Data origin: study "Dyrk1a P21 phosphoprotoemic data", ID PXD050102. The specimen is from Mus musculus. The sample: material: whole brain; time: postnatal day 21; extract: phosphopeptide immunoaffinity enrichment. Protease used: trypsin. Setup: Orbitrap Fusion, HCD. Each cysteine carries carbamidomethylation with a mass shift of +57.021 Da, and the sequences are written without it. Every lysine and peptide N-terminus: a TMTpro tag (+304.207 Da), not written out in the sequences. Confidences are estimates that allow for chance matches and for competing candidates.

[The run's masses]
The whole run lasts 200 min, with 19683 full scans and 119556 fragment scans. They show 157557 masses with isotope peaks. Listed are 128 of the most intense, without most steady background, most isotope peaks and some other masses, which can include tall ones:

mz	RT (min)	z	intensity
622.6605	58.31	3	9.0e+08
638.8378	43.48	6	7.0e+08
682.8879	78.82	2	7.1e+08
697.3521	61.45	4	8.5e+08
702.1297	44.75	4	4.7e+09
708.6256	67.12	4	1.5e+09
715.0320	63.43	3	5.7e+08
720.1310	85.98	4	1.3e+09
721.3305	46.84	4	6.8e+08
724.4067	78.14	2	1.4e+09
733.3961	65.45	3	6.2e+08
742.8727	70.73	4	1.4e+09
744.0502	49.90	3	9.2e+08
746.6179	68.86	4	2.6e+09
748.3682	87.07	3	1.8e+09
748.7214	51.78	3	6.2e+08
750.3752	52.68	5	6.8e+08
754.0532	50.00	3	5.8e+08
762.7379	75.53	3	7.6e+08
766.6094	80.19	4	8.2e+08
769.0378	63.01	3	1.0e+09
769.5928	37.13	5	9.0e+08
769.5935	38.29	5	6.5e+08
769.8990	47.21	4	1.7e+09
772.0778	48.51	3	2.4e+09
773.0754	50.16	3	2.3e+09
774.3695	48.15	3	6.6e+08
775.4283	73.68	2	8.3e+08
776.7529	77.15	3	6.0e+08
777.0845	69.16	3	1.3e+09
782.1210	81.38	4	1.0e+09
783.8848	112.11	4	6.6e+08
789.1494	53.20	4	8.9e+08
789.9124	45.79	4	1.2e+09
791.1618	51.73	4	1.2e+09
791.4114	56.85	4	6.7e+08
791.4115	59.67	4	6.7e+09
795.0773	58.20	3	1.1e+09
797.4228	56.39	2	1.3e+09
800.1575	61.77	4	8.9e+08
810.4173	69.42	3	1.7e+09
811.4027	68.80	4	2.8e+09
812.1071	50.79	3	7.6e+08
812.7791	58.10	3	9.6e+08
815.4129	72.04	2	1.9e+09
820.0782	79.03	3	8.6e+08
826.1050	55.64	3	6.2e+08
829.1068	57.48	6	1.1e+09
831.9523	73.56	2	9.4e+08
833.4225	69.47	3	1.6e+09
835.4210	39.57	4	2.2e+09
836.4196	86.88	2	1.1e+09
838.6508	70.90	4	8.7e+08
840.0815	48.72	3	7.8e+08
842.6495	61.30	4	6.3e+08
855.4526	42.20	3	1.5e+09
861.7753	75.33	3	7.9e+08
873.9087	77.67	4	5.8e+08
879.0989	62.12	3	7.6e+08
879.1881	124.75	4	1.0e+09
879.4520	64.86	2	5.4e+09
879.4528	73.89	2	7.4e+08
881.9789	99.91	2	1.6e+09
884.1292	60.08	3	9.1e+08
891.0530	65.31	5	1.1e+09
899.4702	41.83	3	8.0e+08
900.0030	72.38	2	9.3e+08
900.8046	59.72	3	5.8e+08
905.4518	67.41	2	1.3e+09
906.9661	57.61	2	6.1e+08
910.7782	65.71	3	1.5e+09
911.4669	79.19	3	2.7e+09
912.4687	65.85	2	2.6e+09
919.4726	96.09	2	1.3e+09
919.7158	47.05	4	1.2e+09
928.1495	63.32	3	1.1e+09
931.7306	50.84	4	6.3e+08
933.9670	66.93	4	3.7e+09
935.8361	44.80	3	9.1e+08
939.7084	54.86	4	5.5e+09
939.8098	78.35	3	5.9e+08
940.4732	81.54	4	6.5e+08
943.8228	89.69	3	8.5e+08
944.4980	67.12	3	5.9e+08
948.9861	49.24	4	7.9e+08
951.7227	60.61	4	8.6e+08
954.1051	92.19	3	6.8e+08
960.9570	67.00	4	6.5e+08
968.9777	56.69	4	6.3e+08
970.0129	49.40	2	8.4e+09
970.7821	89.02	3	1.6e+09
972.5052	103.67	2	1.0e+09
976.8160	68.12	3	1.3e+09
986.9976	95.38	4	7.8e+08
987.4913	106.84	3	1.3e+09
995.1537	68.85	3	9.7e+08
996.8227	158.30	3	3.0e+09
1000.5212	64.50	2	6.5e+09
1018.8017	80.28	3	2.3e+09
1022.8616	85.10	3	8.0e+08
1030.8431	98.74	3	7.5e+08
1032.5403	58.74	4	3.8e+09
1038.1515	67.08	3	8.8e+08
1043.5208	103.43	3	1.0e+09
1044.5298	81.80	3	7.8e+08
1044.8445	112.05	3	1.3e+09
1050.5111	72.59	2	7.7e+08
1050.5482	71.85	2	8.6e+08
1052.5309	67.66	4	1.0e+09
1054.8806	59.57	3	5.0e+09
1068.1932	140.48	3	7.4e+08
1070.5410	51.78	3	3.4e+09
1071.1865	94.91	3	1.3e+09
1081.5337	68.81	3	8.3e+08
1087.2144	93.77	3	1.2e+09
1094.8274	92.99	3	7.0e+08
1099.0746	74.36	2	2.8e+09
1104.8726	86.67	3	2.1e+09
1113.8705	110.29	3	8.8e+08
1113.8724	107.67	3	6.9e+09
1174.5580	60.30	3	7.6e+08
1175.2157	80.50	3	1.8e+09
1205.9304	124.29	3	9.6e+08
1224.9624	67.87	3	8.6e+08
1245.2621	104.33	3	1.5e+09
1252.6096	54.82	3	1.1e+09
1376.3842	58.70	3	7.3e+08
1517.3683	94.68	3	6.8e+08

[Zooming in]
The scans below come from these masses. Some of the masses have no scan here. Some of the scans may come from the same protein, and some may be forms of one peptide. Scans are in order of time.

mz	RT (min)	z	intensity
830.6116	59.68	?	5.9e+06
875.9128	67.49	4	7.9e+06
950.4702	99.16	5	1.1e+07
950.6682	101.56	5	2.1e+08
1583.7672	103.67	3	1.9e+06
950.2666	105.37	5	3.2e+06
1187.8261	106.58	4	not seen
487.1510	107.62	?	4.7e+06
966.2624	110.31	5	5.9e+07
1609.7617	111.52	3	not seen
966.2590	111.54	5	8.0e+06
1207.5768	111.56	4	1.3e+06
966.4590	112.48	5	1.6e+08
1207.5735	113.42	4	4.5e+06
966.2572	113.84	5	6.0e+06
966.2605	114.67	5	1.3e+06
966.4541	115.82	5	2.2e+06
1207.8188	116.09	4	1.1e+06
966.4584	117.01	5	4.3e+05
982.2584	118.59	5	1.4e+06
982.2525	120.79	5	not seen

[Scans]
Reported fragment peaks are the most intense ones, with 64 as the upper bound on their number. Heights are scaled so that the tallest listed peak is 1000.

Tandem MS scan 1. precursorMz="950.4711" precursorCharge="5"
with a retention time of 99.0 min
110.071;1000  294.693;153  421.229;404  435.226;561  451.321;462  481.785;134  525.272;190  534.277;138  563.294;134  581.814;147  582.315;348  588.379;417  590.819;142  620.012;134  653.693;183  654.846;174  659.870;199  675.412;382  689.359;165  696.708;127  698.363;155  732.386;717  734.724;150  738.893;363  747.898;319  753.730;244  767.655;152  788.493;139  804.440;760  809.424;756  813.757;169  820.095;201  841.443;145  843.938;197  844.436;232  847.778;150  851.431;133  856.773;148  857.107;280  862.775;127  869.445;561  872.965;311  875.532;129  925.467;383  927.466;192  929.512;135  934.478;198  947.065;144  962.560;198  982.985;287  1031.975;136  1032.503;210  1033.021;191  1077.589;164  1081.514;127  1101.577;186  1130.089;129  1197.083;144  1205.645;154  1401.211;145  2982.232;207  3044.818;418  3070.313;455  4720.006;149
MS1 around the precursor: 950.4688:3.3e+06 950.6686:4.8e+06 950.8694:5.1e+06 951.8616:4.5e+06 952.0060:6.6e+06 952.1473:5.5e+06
Call: QSPDHPTLGASVLHITENGPTEVDYS[+79.9663]PSDIQDSSLSHK selected as M+1 (95%)
Fragment matches: immonium H = 110.071 | y2++ = 294.693 | b5++ = 435.226 | y1 = 451.321 | y6++ = 481.785 | b7-H2O++ = 525.272 | b7++ = 534.277 | b8-H2O++ = 581.814 | b14+++ = 582.315 | y2 = 588.379 | b8++ = 590.819 | b15+++ = 620.012 | b16+++ = 653.693 | b10++ = 654.846 | y9++ = 659.870 | y3 = 675.412 | b11-H2O++ = 689.359 | b17+++ = 696.708 | b11++ = 698.363 | b4 = 732.386 | b18+++ = 734.724 | b12-H2O++ = 738.893 | b12++ = 747.898 | b19+++ = 753.730 | y4 = 788.493 | b13++ = 804.440 | y12++ = 809.424 | y13-H3PO4++ = 843.938 | y13-H3PO4++ M+1 = 844.436 | b5-H2O = 851.431 | b22+++ = 862.775 | b5 = 869.445 | b14++ = 872.965 | y5 = 875.532 | y14-H3PO4++ = 925.467 | b15++ = 929.512 | y6 = 962.560 | y15-H3PO4++ = 982.985 | y15++ = 1031.975 | y7 = 1077.589 | y16++ = 1081.514 | b18++ = 1101.577 | b19++ = 1130.089 | y8 = 1205.645

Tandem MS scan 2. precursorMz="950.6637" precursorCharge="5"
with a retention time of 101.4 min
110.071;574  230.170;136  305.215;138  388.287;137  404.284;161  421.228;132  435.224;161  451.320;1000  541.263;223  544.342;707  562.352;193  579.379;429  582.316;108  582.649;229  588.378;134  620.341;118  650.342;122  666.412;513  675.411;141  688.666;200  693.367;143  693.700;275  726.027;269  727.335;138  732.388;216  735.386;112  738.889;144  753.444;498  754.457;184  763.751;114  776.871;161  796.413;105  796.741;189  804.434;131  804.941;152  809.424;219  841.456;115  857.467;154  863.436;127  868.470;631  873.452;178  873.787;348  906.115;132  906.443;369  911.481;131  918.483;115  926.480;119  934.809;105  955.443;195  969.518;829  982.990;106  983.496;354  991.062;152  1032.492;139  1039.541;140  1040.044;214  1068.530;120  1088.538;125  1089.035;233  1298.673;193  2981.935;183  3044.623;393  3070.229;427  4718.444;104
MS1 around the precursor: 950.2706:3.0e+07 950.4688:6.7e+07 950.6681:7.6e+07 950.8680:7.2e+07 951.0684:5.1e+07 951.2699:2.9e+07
Call: QSPDHPTLGASVLHITENGPTEVDYS[+79.9663]PSDIQDSSLSHK selected as M+2 (25%) or QSPDHPTLGASVLHITENGPTEVDY[+79.9663]SPSDIQDSSLSHK selected as M+2 (10%) or QSPDHPTLGAS[+79.9663]VLHITENGPTEVDYSPSDIQDSSLSHK selected as M+2 (5%) or QSPDHPT[+79.9663]LGASVLHITENGPTEVDYSPSDIQDSSLSHK selected as M+2 (5%) or none of these (55%)
The doubt is over which residue is modified.
Fragment matches, taking the likeliest candidate: immonium H = 110.071 | tag ion = 305.215 | b5++ = 435.224 | y1 = 451.320 | b14+++ = 582.316 | b14+++ M+1 = 582.649 | y2 = 588.378 | y3 = 675.411 | b4 = 732.388 | b12-H2O++ = 738.889 | b13++ = 804.434 | b13++ M+1 = 804.941 | y12++ = 809.424 | y15-H3PO4++ = 982.990 | y15-H3PO4++ M+1 = 983.496

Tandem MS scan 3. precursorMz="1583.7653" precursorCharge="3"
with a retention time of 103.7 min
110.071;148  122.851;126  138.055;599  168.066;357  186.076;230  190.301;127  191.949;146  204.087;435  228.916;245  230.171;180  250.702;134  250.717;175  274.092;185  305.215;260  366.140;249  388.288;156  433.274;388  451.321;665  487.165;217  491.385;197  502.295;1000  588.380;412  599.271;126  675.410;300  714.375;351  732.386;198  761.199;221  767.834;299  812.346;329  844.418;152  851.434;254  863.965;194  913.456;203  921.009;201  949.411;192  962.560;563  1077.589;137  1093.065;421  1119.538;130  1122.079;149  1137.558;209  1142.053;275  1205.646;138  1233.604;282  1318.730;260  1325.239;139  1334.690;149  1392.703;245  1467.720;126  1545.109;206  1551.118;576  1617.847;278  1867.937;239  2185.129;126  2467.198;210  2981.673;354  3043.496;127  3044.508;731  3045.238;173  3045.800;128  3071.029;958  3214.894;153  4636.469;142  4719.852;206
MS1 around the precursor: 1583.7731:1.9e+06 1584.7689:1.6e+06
Call: QS[+79.9663]PDHPTLGASVLHITENGPTEVDYSPSDIQDSSLSHK selected as M+2 (85%) or none of these (15%)
Fragment matches: immonium H = 110.071 | tag ion = 305.215 | b1 = 433.274 | y1 = 451.321 | b2-H3PO4 = 502.295 | y2 = 588.380 | y3 = 675.410 | b4-H3PO4 = 714.375 | b4 = 812.346 | b13++ = 844.418 | b5-H3PO4 = 851.434 | b14-H3PO4++ = 863.965 | b5 = 949.411 | y6 = 962.560 | y7 = 1077.589 | y8 = 1205.646 | y20++ = 1233.604 | y9 = 1318.730 | y12 = 1617.847 | y14 = 1867.937

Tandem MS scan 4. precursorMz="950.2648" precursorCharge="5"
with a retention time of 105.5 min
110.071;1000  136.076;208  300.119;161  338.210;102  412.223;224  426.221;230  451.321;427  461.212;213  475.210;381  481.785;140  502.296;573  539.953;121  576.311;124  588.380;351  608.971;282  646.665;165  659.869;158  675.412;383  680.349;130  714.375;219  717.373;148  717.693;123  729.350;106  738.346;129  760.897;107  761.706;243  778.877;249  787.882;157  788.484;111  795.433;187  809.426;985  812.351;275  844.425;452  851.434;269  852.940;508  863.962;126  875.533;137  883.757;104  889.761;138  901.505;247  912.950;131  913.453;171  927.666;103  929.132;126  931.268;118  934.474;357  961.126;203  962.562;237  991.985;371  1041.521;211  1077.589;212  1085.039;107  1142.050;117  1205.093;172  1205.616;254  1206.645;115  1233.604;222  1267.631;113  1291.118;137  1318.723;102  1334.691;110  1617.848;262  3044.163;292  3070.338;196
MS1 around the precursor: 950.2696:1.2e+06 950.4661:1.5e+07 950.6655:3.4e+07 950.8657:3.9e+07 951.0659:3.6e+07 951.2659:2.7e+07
Call: QS[+79.9663]PDHPTLGASVLHITENGPTEVDYSPSDIQDSSLSHK (99%)
Fragment matches: immonium H = 110.071 | immonium Y = 136.076 | int PSD = 300.119 | y3++ = 338.210 | b5-H3PO4++ = 426.221 | y1 = 451.321 | b5++ = 475.210 | y6++ = 481.785 | b2-H3PO4 = 502.296 | y12+++ = 539.953 | y2 = 588.380 | b14+++ = 608.971 | b15+++ = 646.665 | y9++ = 659.869 | y3 = 675.412 | b16+++ = 680.349 | b4-H3PO4 = 714.375 | b11++ = 738.346 | y11++ = 760.897 | b12-H2O++ = 778.877 | b12++ = 787.882 | b13-H3PO4++ = 795.433 | y12++ = 809.426 | b4 = 812.351 | b13++ = 844.425 | b5-H3PO4 = 851.434 | y13++ = 852.940 | b14-H3PO4++ = 863.962 | y5 = 875.533 | b14++ = 912.950 | b14++ M+1 = 913.453 | y14++ = 934.474 | y6 = 962.562 | y15++ = 991.985 | y16++ = 1041.521 | y7 = 1077.589 | y19++ = 1205.093 | y20++ = 1233.604 | y9 = 1318.723 | y12 = 1617.848

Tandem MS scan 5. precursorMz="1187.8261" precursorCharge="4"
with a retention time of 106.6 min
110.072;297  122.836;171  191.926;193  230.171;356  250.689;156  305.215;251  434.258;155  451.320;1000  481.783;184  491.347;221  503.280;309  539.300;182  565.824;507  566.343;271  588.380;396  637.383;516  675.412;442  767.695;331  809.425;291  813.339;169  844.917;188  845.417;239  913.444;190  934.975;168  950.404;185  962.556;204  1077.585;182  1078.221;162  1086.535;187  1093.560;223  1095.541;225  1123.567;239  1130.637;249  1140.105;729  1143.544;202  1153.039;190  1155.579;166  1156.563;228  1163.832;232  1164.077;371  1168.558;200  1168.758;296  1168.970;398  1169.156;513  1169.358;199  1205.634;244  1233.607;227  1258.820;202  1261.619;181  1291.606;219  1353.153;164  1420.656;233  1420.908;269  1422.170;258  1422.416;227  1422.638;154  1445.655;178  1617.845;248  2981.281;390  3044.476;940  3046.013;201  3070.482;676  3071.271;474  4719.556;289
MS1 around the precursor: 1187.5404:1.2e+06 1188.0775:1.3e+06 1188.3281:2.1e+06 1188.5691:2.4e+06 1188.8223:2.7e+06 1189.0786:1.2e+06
Relative to scan 4, this peptide measures about 0.99 Da heavier. Shared peaks include that scan's y2, y3, y6, y6++, y7, y12, y12++ and y20++.
Call: Q[+0.9840]SPDHPTLGASVLHIT[+79.9663]ENGPTEVDYSPSDIQDSSLSHK (50%) or QSPDHPTLGASVLHITENGPTEVDYS[+79.9663]PSDIQDSSLSHK selected as M+1 (10%) or QSPDHPTLGASVLHIT[+79.9663]EN[+0.9840]GPTEVDYSPSDIQDSSLSHK (10%) or QSPDHPTLGASVLHITENGPTEVDY[+79.9663]SPSDIQDSSLSHK selected as M+1 (5%) or none of these (25%)
Fragment matches, taking the likeliest candidate: immonium H = 110.072 | tag ion = 305.215 | b1 = 434.258 | y1 = 451.320 | y6++ = 481.783 | b2-H2O = 503.280 | y7++ = 539.300 | y2 = 588.380 | y3 = 675.412 | y12++ = 809.425 | y6 = 962.556 | y7 = 1077.585 | y18++ = 1156.563 | y8 = 1205.634 | y20++ = 1233.607 | y23++ = 1445.655 | y12 = 1617.845

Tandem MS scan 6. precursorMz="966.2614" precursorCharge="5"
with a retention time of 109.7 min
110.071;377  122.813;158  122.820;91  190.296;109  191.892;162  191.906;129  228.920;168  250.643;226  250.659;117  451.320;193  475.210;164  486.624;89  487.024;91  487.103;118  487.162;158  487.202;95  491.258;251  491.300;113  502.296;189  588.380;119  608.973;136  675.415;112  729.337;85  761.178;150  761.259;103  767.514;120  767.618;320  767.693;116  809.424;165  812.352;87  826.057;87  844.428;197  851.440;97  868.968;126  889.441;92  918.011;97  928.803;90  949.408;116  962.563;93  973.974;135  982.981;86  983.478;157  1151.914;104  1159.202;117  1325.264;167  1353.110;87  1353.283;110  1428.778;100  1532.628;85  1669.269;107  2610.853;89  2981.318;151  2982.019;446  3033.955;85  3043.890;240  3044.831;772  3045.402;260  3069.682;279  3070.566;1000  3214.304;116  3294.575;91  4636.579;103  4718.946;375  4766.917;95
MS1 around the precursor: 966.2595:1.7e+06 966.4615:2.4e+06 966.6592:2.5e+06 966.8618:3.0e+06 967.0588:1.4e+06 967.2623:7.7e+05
Relative to scan 4, the neutral mass is about 79.98 Da heavier. Shared peaks include that scan's b5++, b13++, b14+++, y1, y2, y3, y6 and y12++.
Call: QS[+79.9663]PDHPTLGASVLHITENGPTEVDYS[+79.9663]PSDIQDSSLSHK (75%) or QS[+79.9663]PDHPTLGAS[+79.9663]VLHITENGPTEVDYSPSDIQDSSLSHK (5%) or none of these (20%)
The doubt is over which residue is modified.
Fragment matches, taking the likeliest candidate: immonium H = 110.071 | y1 = 451.320 | b5++ = 475.210 | b2-H3PO4 = 502.296 | y2 = 588.380 | b14+++ = 608.973 | y3 = 675.415 | b11-H2O++ = 729.337 | y12++ = 809.424 | b4 = 812.352 | b13++ = 844.428 | b5-H3PO4 = 851.440 | b22+++ = 889.441 | b5 = 949.408 | y6 = 962.563 | y15-H3PO4++ = 982.981 | y15-H3PO4++ M+1 = 983.478

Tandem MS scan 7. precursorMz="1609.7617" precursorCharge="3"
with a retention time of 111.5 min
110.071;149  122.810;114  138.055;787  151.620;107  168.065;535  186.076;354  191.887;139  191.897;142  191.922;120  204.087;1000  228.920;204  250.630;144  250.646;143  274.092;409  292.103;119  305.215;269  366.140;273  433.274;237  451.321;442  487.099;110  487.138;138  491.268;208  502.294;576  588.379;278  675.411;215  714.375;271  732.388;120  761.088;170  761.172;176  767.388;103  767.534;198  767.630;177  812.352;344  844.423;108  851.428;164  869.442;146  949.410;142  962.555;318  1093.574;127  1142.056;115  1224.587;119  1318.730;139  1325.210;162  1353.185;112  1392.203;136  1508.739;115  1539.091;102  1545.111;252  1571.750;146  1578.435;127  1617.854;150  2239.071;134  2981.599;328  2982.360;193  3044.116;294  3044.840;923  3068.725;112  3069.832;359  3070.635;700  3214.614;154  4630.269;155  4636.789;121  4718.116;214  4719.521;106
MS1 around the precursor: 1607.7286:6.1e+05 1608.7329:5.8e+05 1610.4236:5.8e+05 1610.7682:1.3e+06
Against scan 4, the neutral mass is about 79.98 Da heavier. Shared peaks include scan 4's b4, b13++, y1, y2, y3, y6, y9 and y12.
Call: QS[+79.9663]PDHPTLGASVLHITENGPTEVDYS[+79.9663]PSDIQDSSLSHK (65%) or QS[+79.9663]PDHPTLGASVLHITENGPT[+79.9663]EVDYSPSDIQDSSLSHK (10%) or none of these (25%)
The doubt is over which residue is modified.
Fragment matches, taking the likeliest candidate: immonium H = 110.071 | tag ion = 305.215 | b1 = 433.274 | y1 = 451.321 | b2-H3PO4 = 502.294 | y2 = 588.379 | y3 = 675.411 | b4-H3PO4 = 714.375 | b4 = 812.352 | b13++ = 844.423 | b5-H3PO4 = 851.428 | b5 = 949.410 | y6 = 962.555 | y20-H3PO4++ = 1224.587 | y9 = 1318.730 | y12 = 1617.854

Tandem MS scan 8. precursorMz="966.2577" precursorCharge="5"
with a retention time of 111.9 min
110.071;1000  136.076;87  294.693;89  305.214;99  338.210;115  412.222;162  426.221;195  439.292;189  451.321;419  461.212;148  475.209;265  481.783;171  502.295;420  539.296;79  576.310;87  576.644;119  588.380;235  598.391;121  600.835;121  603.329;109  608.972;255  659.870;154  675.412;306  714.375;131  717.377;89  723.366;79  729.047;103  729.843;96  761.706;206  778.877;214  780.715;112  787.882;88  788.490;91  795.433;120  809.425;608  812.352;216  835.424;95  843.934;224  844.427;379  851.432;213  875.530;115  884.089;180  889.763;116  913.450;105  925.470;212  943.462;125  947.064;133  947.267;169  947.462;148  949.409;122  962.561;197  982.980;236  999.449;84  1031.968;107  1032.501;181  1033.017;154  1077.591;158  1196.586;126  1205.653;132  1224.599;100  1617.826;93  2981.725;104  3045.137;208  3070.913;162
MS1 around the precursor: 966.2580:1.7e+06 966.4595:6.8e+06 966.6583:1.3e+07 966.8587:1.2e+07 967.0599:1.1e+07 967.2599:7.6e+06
Against scan 4, this peptide measures about 79.96 Da heavier. The peaks in common include that scan's y3, y3++, y5, y6, y6++, y7, y9++ and y12++. Shifted by that mass, divided by the ion's charge: that scan's y15++ to 1031.968.
Call: QS[+79.9663]PDHPTLGASVLHITENGPTEVDYS[+79.9663]PSDIQDSSLSHK (98%)
Fragment matches: immonium H = 110.071 | immonium Y = 136.076 | y2++ = 294.693 | tag ion = 305.214 | y3++ = 338.210 | b5-H3PO4++ = 426.221 | y1 = 451.321 | b5++ = 475.209 | y6++ = 481.783 | b2-H3PO4 = 502.295 | y7++ = 539.296 | y2 = 588.380 | y8++ = 603.329 | b14+++ = 608.972 | y9++ = 659.870 | y3 = 675.412 | b4-H3PO4 = 714.375 | y10++ = 717.377 | b17+++ = 723.366 | b12-H2O++ = 778.877 | b12++ = 787.882 | y4 = 788.490 | b13-H3PO4++ = 795.433 | y12++ = 809.425 | b4 = 812.352 | b13-H2O++ = 835.424 | y13-H3PO4++ = 843.934 | b13++ = 844.427 | b5-H3PO4 = 851.432 | y5 = 875.530 | y14-H3PO4++ = 925.470 | b5 = 949.409 | y6 = 962.561 | y15-H3PO4++ = 982.980 | y15++ = 1031.968 | y7 = 1077.591 | y8 = 1205.653 | y20-H3PO4++ = 1224.599

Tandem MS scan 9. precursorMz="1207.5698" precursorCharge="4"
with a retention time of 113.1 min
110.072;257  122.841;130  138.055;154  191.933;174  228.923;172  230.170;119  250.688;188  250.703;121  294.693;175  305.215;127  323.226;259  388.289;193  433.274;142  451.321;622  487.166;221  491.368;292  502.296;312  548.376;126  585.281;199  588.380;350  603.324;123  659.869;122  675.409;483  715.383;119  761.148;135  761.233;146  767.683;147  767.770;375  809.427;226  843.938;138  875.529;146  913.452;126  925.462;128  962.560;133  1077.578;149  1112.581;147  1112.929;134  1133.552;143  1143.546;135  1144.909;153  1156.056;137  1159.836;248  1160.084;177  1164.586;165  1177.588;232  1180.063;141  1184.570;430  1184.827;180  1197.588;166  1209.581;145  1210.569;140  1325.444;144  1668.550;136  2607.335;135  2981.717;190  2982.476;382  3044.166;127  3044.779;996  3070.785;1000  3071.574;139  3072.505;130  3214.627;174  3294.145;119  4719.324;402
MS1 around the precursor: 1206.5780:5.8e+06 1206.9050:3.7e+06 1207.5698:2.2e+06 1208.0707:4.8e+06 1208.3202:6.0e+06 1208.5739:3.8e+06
Same neutral mass as scan 8, in a different charge state. Shared peaks include that scan's y2++, y3, y5, y6, y7, y8++, y9++ and y12++.
Call: QS[+79.9663]PDHPTLGASVLHITENGPTEVDYS[+79.9663]PSDIQDSSLSHK (65%) or QSPDHPTLGAS[+79.9663]VLHITENGPTEVDYS[+79.9663]PSDIQDSSLSHK (5%) or none of these (30%)
The doubt is over which residue is modified.
Fragment matches, taking the likeliest candidate: immonium H = 110.072 | y2++ = 294.693 | tag ion = 305.215 | b1 = 433.274 | y1 = 451.321 | b2-H3PO4 = 502.296 | y2 = 588.380 | y8++ = 603.324 | y9++ = 659.869 | y3 = 675.409 | y12++ = 809.427 | y13-H3PO4++ = 843.938 | y5 = 875.529 | y14-H3PO4++ = 925.462 | y6 = 962.560 | y7 = 1077.578

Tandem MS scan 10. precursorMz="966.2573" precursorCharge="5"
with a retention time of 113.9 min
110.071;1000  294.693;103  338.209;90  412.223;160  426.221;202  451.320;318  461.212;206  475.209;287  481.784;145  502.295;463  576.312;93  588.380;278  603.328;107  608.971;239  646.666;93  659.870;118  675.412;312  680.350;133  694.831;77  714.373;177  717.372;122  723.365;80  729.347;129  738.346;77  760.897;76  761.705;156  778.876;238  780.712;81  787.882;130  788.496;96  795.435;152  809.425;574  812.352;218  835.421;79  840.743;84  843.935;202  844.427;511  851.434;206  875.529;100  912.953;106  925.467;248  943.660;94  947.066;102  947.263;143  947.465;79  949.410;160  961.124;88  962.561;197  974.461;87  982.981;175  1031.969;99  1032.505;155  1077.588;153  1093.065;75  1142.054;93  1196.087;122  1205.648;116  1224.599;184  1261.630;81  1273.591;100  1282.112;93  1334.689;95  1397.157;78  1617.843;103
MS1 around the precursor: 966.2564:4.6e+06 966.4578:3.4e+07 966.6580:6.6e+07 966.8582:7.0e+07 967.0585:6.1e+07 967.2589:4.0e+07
Same precursor as scan 8, but 2 min later. Recurring here: that scan's y6, y6++, y7, y8, y8++, y9++, y12++ and y15++.
Call: QS[+79.9663]PDHPTLGASVLHITENGPTEVDYS[+79.9663]PSDIQDSSLSHK (99%)
Fragment matches: immonium H = 110.071 | y2++ = 294.693 | y3++ = 338.209 | b5-H3PO4++ = 426.221 | y1 = 451.320 | b5++ = 475.209 | y6++ = 481.784 | b2-H3PO4 = 502.295 | y2 = 588.380 | y8++ = 603.328 | b14+++ = 608.971 | b15+++ = 646.666 | y9++ = 659.870 | y3 = 675.412 | b16+++ = 680.350 | b10++ = 694.831 | b4-H3PO4 = 714.373 | b17+++ = 723.365 | b11-H2O++ = 729.347 | b11++ = 738.346 | y11++ = 760.897 | b12-H2O++ = 778.876 | b12++ = 787.882 | y4 = 788.496 | b13-H3PO4++ = 795.435 | y12++ = 809.425 | b4 = 812.352 | b13-H2O++ = 835.421 | y13-H3PO4++ = 843.935 | b13++ = 844.427 | b5-H3PO4 = 851.434 | y5 = 875.529 | b14++ = 912.953 | y14-H3PO4++ = 925.467 | b5 = 949.410 | y6 = 962.561 | y14++ = 974.461 | y15-H3PO4++ = 982.981 | y15++ = 1031.969 | y7 = 1077.588 | y19-H3PO4++ = 1196.087 | y8 = 1205.648 | y20-H3PO4++ = 1224.599 | y20++ = 1273.591 | y12 = 1617.843

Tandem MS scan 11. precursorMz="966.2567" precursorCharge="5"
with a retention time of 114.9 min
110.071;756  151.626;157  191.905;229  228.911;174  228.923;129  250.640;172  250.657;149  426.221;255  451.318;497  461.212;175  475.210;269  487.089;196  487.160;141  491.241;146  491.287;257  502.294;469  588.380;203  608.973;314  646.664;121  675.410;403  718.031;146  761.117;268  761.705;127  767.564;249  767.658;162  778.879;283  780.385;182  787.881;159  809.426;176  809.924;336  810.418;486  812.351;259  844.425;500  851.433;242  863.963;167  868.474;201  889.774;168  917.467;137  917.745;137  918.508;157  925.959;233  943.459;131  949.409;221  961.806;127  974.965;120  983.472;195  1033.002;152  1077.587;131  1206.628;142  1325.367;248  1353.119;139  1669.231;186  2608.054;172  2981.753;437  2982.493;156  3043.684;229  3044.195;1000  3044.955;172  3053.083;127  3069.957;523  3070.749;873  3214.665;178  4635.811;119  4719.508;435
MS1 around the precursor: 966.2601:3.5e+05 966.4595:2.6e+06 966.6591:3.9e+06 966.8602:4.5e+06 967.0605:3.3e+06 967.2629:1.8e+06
Same precursor as scan 10. The peaks in common include scan 10's b13++, b14+++, b15+++, y1, y2, y3, y7 and y12++.
Call: QS[+79.9663]PDHPTLGASVLHITENGPTEVDYS[+79.9663]PSDIQDSSLSHK (65%) or QS[+79.9663]PDHPTLGASVLHIT[+79.9663]ENGPTEVDYSPSDIQDSSLSHK (10%) or QS[+79.9663]PDHPTLGASVLHITENGPT[+79.9663]EVDYSPSDIQDSSLSHK (10%) or QS[+79.9663]PDHPTLGASVLHITENGPTEVDY[+79.9663]SPSDIQDSSLSHK (5%) or none of these (10%)
The doubt is over which residue is modified.
Fragment matches, taking the likeliest candidate: immonium H = 110.071 | b5-H3PO4++ = 426.221 | y1 = 451.318 | b5++ = 475.210 | b2-H3PO4 = 502.294 | y2 = 588.380 | b14+++ = 608.973 | b15+++ = 646.664 | y3 = 675.410 | b12-H2O++ = 778.879 | b19+++ = 780.385 | b12++ = 787.881 | y12++ = 809.426 | y12++ M+1 = 809.924 | y12++ M+2 = 810.418 | b4 = 812.351 | b13++ = 844.425 | b5-H3PO4 = 851.433 | b14-H3PO4++ = 863.963 | b5 = 949.409 | y7 = 1077.587

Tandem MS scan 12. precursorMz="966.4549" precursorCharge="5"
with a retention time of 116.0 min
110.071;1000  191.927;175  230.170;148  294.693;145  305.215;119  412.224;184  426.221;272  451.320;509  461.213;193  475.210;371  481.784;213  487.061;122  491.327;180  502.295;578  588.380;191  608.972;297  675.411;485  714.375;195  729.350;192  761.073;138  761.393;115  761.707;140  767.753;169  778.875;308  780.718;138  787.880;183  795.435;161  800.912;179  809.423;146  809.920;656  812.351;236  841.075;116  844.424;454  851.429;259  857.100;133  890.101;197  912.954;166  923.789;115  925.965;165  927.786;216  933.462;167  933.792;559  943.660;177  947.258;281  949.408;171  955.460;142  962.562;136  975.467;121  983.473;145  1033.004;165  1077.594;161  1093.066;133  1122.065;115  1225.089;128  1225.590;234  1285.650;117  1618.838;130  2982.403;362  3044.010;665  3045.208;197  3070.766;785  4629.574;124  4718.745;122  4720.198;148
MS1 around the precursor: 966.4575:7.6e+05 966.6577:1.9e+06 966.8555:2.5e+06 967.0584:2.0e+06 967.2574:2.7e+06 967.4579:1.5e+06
Call: QS[+79.9663]PDHPTLGASVLHITEN[+0.9840]GPTEVDY[+79.9663]SPSDIQDSSLSHK (35%) or QS[+79.9663]PDHPTLGASVLHITENGPTEVDYS[+79.9663]PSDIQDSSLSHK selected as M+1 (25%) or QS[+79.9663]PDHPTLGASVLHITENGPTEVDY[+79.9663]SPSDIQ[+0.9840]DSSLSHK (20%) or none of these (20%)
Fragment matches, taking the likeliest candidate: immonium H = 110.071 | y2++ = 294.693 | tag ion = 305.215 | b5-H3PO4++ = 426.221 | y1 = 451.320 | b5++ = 475.210 | y6++ = 481.784 | b2-H3PO4 = 502.295 | y2 = 588.380 | b14+++ = 608.972 | y3 = 675.411 | b4-H3PO4 = 714.375 | b11-H2O++ = 729.350 | b18+++ = 761.707 | b12-H2O++ = 778.875 | b19+++ = 780.718 | b12++ = 787.880 | b13-H3PO4++ = 795.435 | y12-NH3++ = 800.912 | y12++ = 809.423 | b4 = 812.351 | b13++ = 844.424 | b5-H3PO4 = 851.429 | b14++ = 912.954 | b5 = 949.408 | y6 = 962.562 | y7 = 1077.594 | b18-H3PO4++ = 1093.066

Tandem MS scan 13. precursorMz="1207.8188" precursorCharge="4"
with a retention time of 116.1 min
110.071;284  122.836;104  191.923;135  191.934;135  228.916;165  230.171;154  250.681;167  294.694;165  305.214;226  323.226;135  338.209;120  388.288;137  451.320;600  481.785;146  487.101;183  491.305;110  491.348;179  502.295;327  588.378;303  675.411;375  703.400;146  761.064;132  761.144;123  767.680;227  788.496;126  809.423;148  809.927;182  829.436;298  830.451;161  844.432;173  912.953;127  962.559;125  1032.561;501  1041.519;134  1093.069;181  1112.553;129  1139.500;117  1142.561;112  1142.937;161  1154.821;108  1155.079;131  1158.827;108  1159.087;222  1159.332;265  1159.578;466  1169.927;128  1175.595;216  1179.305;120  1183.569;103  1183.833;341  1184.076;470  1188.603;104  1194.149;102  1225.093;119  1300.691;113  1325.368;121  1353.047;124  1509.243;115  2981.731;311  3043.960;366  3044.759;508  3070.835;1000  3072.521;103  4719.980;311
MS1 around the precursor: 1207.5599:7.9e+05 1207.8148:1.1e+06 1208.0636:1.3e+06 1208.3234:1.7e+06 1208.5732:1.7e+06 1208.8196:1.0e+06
Call: QS[+79.9663]PDHPTLGASVLHIT[+79.9663]EN[+0.9840]GPTEVDYSPSDIQDSSLSHK (40%) or QS[+79.9663]PDHPTLGASVLHITENGPTEVDYS[+79.9663]PSDIQDSSLSHK selected as M+1 (20%) or QS[+79.9663]PDHPTLGASVLHIT[+79.9663]ENGPTEVDYSPSDIQDSSLSHK selected as M+1 (15%) or QS[+79.9663]PDHPTLGASVLHITENGPT[+79.9663]EVDYSPSDIQDSSLSHK selected as M+1 (10%) or none of these (15%)
Fragment matches, taking the likeliest candidate: immonium H = 110.071 | y2++ = 294.694 | tag ion = 305.214 | y3++ = 338.209 | y1 = 451.320 | y6++ = 481.785 | b2-H3PO4 = 502.295 | y2 = 588.378 | y3 = 675.411 | y4 = 788.496 | y12++ = 809.423 | y12++ M+1 = 809.927 | b14++ = 912.953 | y6 = 962.559 | y16++ = 1041.519 | y20-NH3++ = 1225.093

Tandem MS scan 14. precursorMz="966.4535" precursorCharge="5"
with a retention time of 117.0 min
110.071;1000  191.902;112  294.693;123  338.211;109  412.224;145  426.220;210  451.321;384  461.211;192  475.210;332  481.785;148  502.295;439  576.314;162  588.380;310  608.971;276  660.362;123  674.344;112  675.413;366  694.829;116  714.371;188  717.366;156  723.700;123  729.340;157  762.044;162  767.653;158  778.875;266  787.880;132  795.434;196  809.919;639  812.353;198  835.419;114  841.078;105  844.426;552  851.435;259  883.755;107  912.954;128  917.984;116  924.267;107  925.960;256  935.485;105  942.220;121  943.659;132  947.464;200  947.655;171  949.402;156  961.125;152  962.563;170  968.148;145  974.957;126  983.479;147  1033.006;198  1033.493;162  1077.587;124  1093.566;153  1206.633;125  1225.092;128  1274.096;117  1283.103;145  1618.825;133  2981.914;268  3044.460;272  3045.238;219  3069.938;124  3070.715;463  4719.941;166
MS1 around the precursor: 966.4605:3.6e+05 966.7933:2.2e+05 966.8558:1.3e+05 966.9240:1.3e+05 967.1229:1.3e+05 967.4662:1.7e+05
Relative to scan 8, this peptide measures about 0.98 Da heavier. Recurring here: scan 8's y1, y2, y2++, y3, y3++, y6, y6++ and y7. Moved by the same mass, divided by the ion's charge: that scan's y8 to 1206.633, y9++ to 660.362, y12++ to 809.919.
Call: QS[+79.9663]PDHPTLGASVLHITENGPTEVDY[+79.9663]SPSDIQ[+0.9840]DSSLSHK (90%)
Fragment matches: immonium H = 110.071 | y2++ = 294.693 | y3++ = 338.211 | b5-H3PO4++ = 426.220 | y1 = 451.321 | b5++ = 475.210 | y6++ = 481.785 | b2-H3PO4 = 502.295 | y2 = 588.380 | b14+++ = 608.971 | y9++ = 660.362 | y3 = 675.413 | b10++ = 694.829 | b4-H3PO4 = 714.371 | b11-H2O++ = 729.340 | b12-H2O++ = 778.875 | b12++ = 787.880 | b13-H3PO4++ = 795.434 | y12++ = 809.919 | b4 = 812.353 | b13-H2O++ = 835.419 | b13++ = 844.426 | b5-H3PO4 = 851.435 | b14++ = 912.954 | y6 = 962.563 | y14++ = 974.957 | y7 = 1077.587 | y8 = 1206.633 | y12 = 1618.825

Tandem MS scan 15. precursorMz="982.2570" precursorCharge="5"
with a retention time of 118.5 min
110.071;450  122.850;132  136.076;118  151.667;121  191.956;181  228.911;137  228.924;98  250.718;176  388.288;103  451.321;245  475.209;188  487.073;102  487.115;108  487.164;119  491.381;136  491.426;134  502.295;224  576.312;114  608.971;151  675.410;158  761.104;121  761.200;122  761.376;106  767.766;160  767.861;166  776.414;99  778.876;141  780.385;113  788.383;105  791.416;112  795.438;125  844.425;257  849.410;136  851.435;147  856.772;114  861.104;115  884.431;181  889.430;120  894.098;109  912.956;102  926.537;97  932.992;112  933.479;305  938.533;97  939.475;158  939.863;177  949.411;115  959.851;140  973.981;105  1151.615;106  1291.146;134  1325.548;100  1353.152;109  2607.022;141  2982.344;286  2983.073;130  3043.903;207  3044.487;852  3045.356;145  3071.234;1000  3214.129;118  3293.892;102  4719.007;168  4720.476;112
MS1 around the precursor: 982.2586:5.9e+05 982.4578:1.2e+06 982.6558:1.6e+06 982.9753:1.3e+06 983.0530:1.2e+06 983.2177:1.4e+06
Compared with scan 8, the neutral mass is about 80.00 Da heavier. The peaks in common include that scan's b5, b5++, b13++, b14+++, y1 and y3. Moved by the same mass, divided by the ion's charge: that scan's y12++ to 849.410.
Call: QS[+79.9663]PDHPTLGASVLHITENGPTEVDYS[+79.9663]PSDIQDS[+79.9663]SLSHK (60%) or QS[+79.9663]PDHPTLGASVLHIT[+79.9663]ENGPTEVDYSPSDIQDS[+79.9663]SLSHK (5%) or QS[+79.9663]PDHPTLGASVLHITENGPT[+79.9663]EVDYSPSDIQDS[+79.9663]SLSHK (5%) or none of these (30%)
The doubt is over which residue is modified.
Fragment matches, taking the likeliest candidate: immonium H = 110.071 | immonium Y = 136.076 | y1 = 451.321 | b5++ = 475.209 | b2-H3PO4 = 502.295 | b14+++ = 608.971 | y3 = 675.410 | b18+++ = 761.376 | b12-H2O++ = 778.876 | b19+++ = 780.385 | b13-H3PO4++ = 795.438 | b13++ = 844.425 | y12++ = 849.410 | b5-H3PO4 = 851.435 | b22+++ = 889.430 | b14++ = 912.956 | b5 = 949.411

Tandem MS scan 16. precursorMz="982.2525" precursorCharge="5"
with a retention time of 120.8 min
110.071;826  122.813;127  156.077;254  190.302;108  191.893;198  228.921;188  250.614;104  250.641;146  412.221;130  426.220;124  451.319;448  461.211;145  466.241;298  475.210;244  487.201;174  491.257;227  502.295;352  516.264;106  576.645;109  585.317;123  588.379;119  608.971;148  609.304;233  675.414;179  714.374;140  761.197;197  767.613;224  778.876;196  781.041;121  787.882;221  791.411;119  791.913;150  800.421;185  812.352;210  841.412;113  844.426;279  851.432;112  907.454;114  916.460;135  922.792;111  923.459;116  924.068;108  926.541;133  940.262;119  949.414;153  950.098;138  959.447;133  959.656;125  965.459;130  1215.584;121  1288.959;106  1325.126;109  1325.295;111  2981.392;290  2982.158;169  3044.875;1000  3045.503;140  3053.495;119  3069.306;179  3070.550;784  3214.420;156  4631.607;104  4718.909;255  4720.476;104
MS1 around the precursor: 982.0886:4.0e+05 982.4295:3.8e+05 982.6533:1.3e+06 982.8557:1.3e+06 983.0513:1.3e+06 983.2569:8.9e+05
Compared with scan 8, the neutral mass is about 79.97 Da heavier. Shared peaks include scan 8's b5, b5++, b12++, b13++, b14+++, y1, y2 and y3.
Call: QS[+79.9663]PDHPTLGASVLHITENGPTEVDYS[+79.9663]PSDIQDS[+79.9663]SLSHK (65%) or none of these (35%)
Fragment matches: immonium H = 110.071 | b5-H3PO4++ = 426.220 | y1 = 451.319 | b5++ = 475.210 | b2-H3PO4 = 502.295 | y2 = 588.379 | b14+++ = 608.971 | b14+++ M+1 = 609.304 | y3 = 675.414 | b4-H3PO4 = 714.374 | b12-H2O++ = 778.876 | b12++ = 787.882 | y12-H3PO4++ = 800.421 | b4 = 812.352 | b13++ = 844.426 | b5-H3PO4 = 851.432 | b5 = 949.414 | y14-H3PO4++ = 965.459 | b22-NH3++ = 1325.126

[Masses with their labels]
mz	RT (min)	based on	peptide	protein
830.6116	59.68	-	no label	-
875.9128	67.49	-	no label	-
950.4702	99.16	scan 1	QSPDHPTLGASVLHITENGPTEVDYS[+79.9663]PSDIQDSSLSHK selected as M+1	Map1b
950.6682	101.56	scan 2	QSPDHPTLGASVLHITENGPTEVDYS[+79.9663]PSDIQDSSLSHK selected as M+2 (only a guess)	Map1b, if the peptide is right
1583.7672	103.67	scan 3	QS[+79.9663]PDHPTLGASVLHITENGPTEVDYSPSDIQDSSLSHK selected as M+2	Map1b
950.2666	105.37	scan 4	QS[+79.9663]PDHPTLGASVLHITENGPTEVDYSPSDIQDSSLSHK	Map1b
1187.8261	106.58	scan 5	Q[+0.9840]SPDHPTLGASVLHIT[+79.9663]ENGPTEVDYSPSDIQDSSLSHK (uncertain)	Map1b, if the peptide is right
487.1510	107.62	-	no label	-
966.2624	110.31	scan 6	QS[+79.9663]PDHPTLGASVLHITENGPTEVDYS[+79.9663]PSDIQDSSLSHK (uncertain)	Map1b, if the peptide is right
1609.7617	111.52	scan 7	QS[+79.9663]PDHPTLGASVLHITENGPTEVDYS[+79.9663]PSDIQDSSLSHK (uncertain)	Map1b, if the peptide is right
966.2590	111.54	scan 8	QS[+79.9663]PDHPTLGASVLHITENGPTEVDYS[+79.9663]PSDIQDSSLSHK	Map1b
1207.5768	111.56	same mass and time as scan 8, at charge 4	QS[+79.9663]PDHPTLGASVLHITENGPTEVDYS[+79.9663]PSDIQDSSLSHK	Map1b
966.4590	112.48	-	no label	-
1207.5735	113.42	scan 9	QS[+79.9663]PDHPTLGASVLHITENGPTEVDYS[+79.9663]PSDIQDSSLSHK (uncertain)	Map1b, if the peptide is right
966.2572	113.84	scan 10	QS[+79.9663]PDHPTLGASVLHITENGPTEVDYS[+79.9663]PSDIQDSSLSHK	Map1b
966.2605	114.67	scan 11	QS[+79.9663]PDHPTLGASVLHITENGPTEVDYS[+79.9663]PSDIQDSSLSHK (site uncertain)	Map1b
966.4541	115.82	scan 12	QS[+79.9663]PDHPTLGASVLHITEN[+0.9840]GPTEVDY[+79.9663]SPSDIQDSSLSHK (only a guess)	Map1b, if the peptide is right
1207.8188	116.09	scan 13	QS[+79.9663]PDHPTLGASVLHIT[+79.9663]EN[+0.9840]GPTEVDYSPSDIQDSSLSHK (only a guess)	Map1b, if the peptide is right
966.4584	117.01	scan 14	QS[+79.9663]PDHPTLGASVLHITENGPTEVDY[+79.9663]SPSDIQ[+0.9840]DSSLSHK	Map1b
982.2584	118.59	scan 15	QS[+79.9663]PDHPTLGASVLHITENGPTEVDYS[+79.9663]PSDIQDS[+79.9663]SLSHK (uncertain)	Map1b, if the peptide is right
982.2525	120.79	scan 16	QS[+79.9663]PDHPTLGASVLHITENGPTEVDYS[+79.9663]PSDIQDS[+79.9663]SLSHK (uncertain)	Map1b, if the peptide is right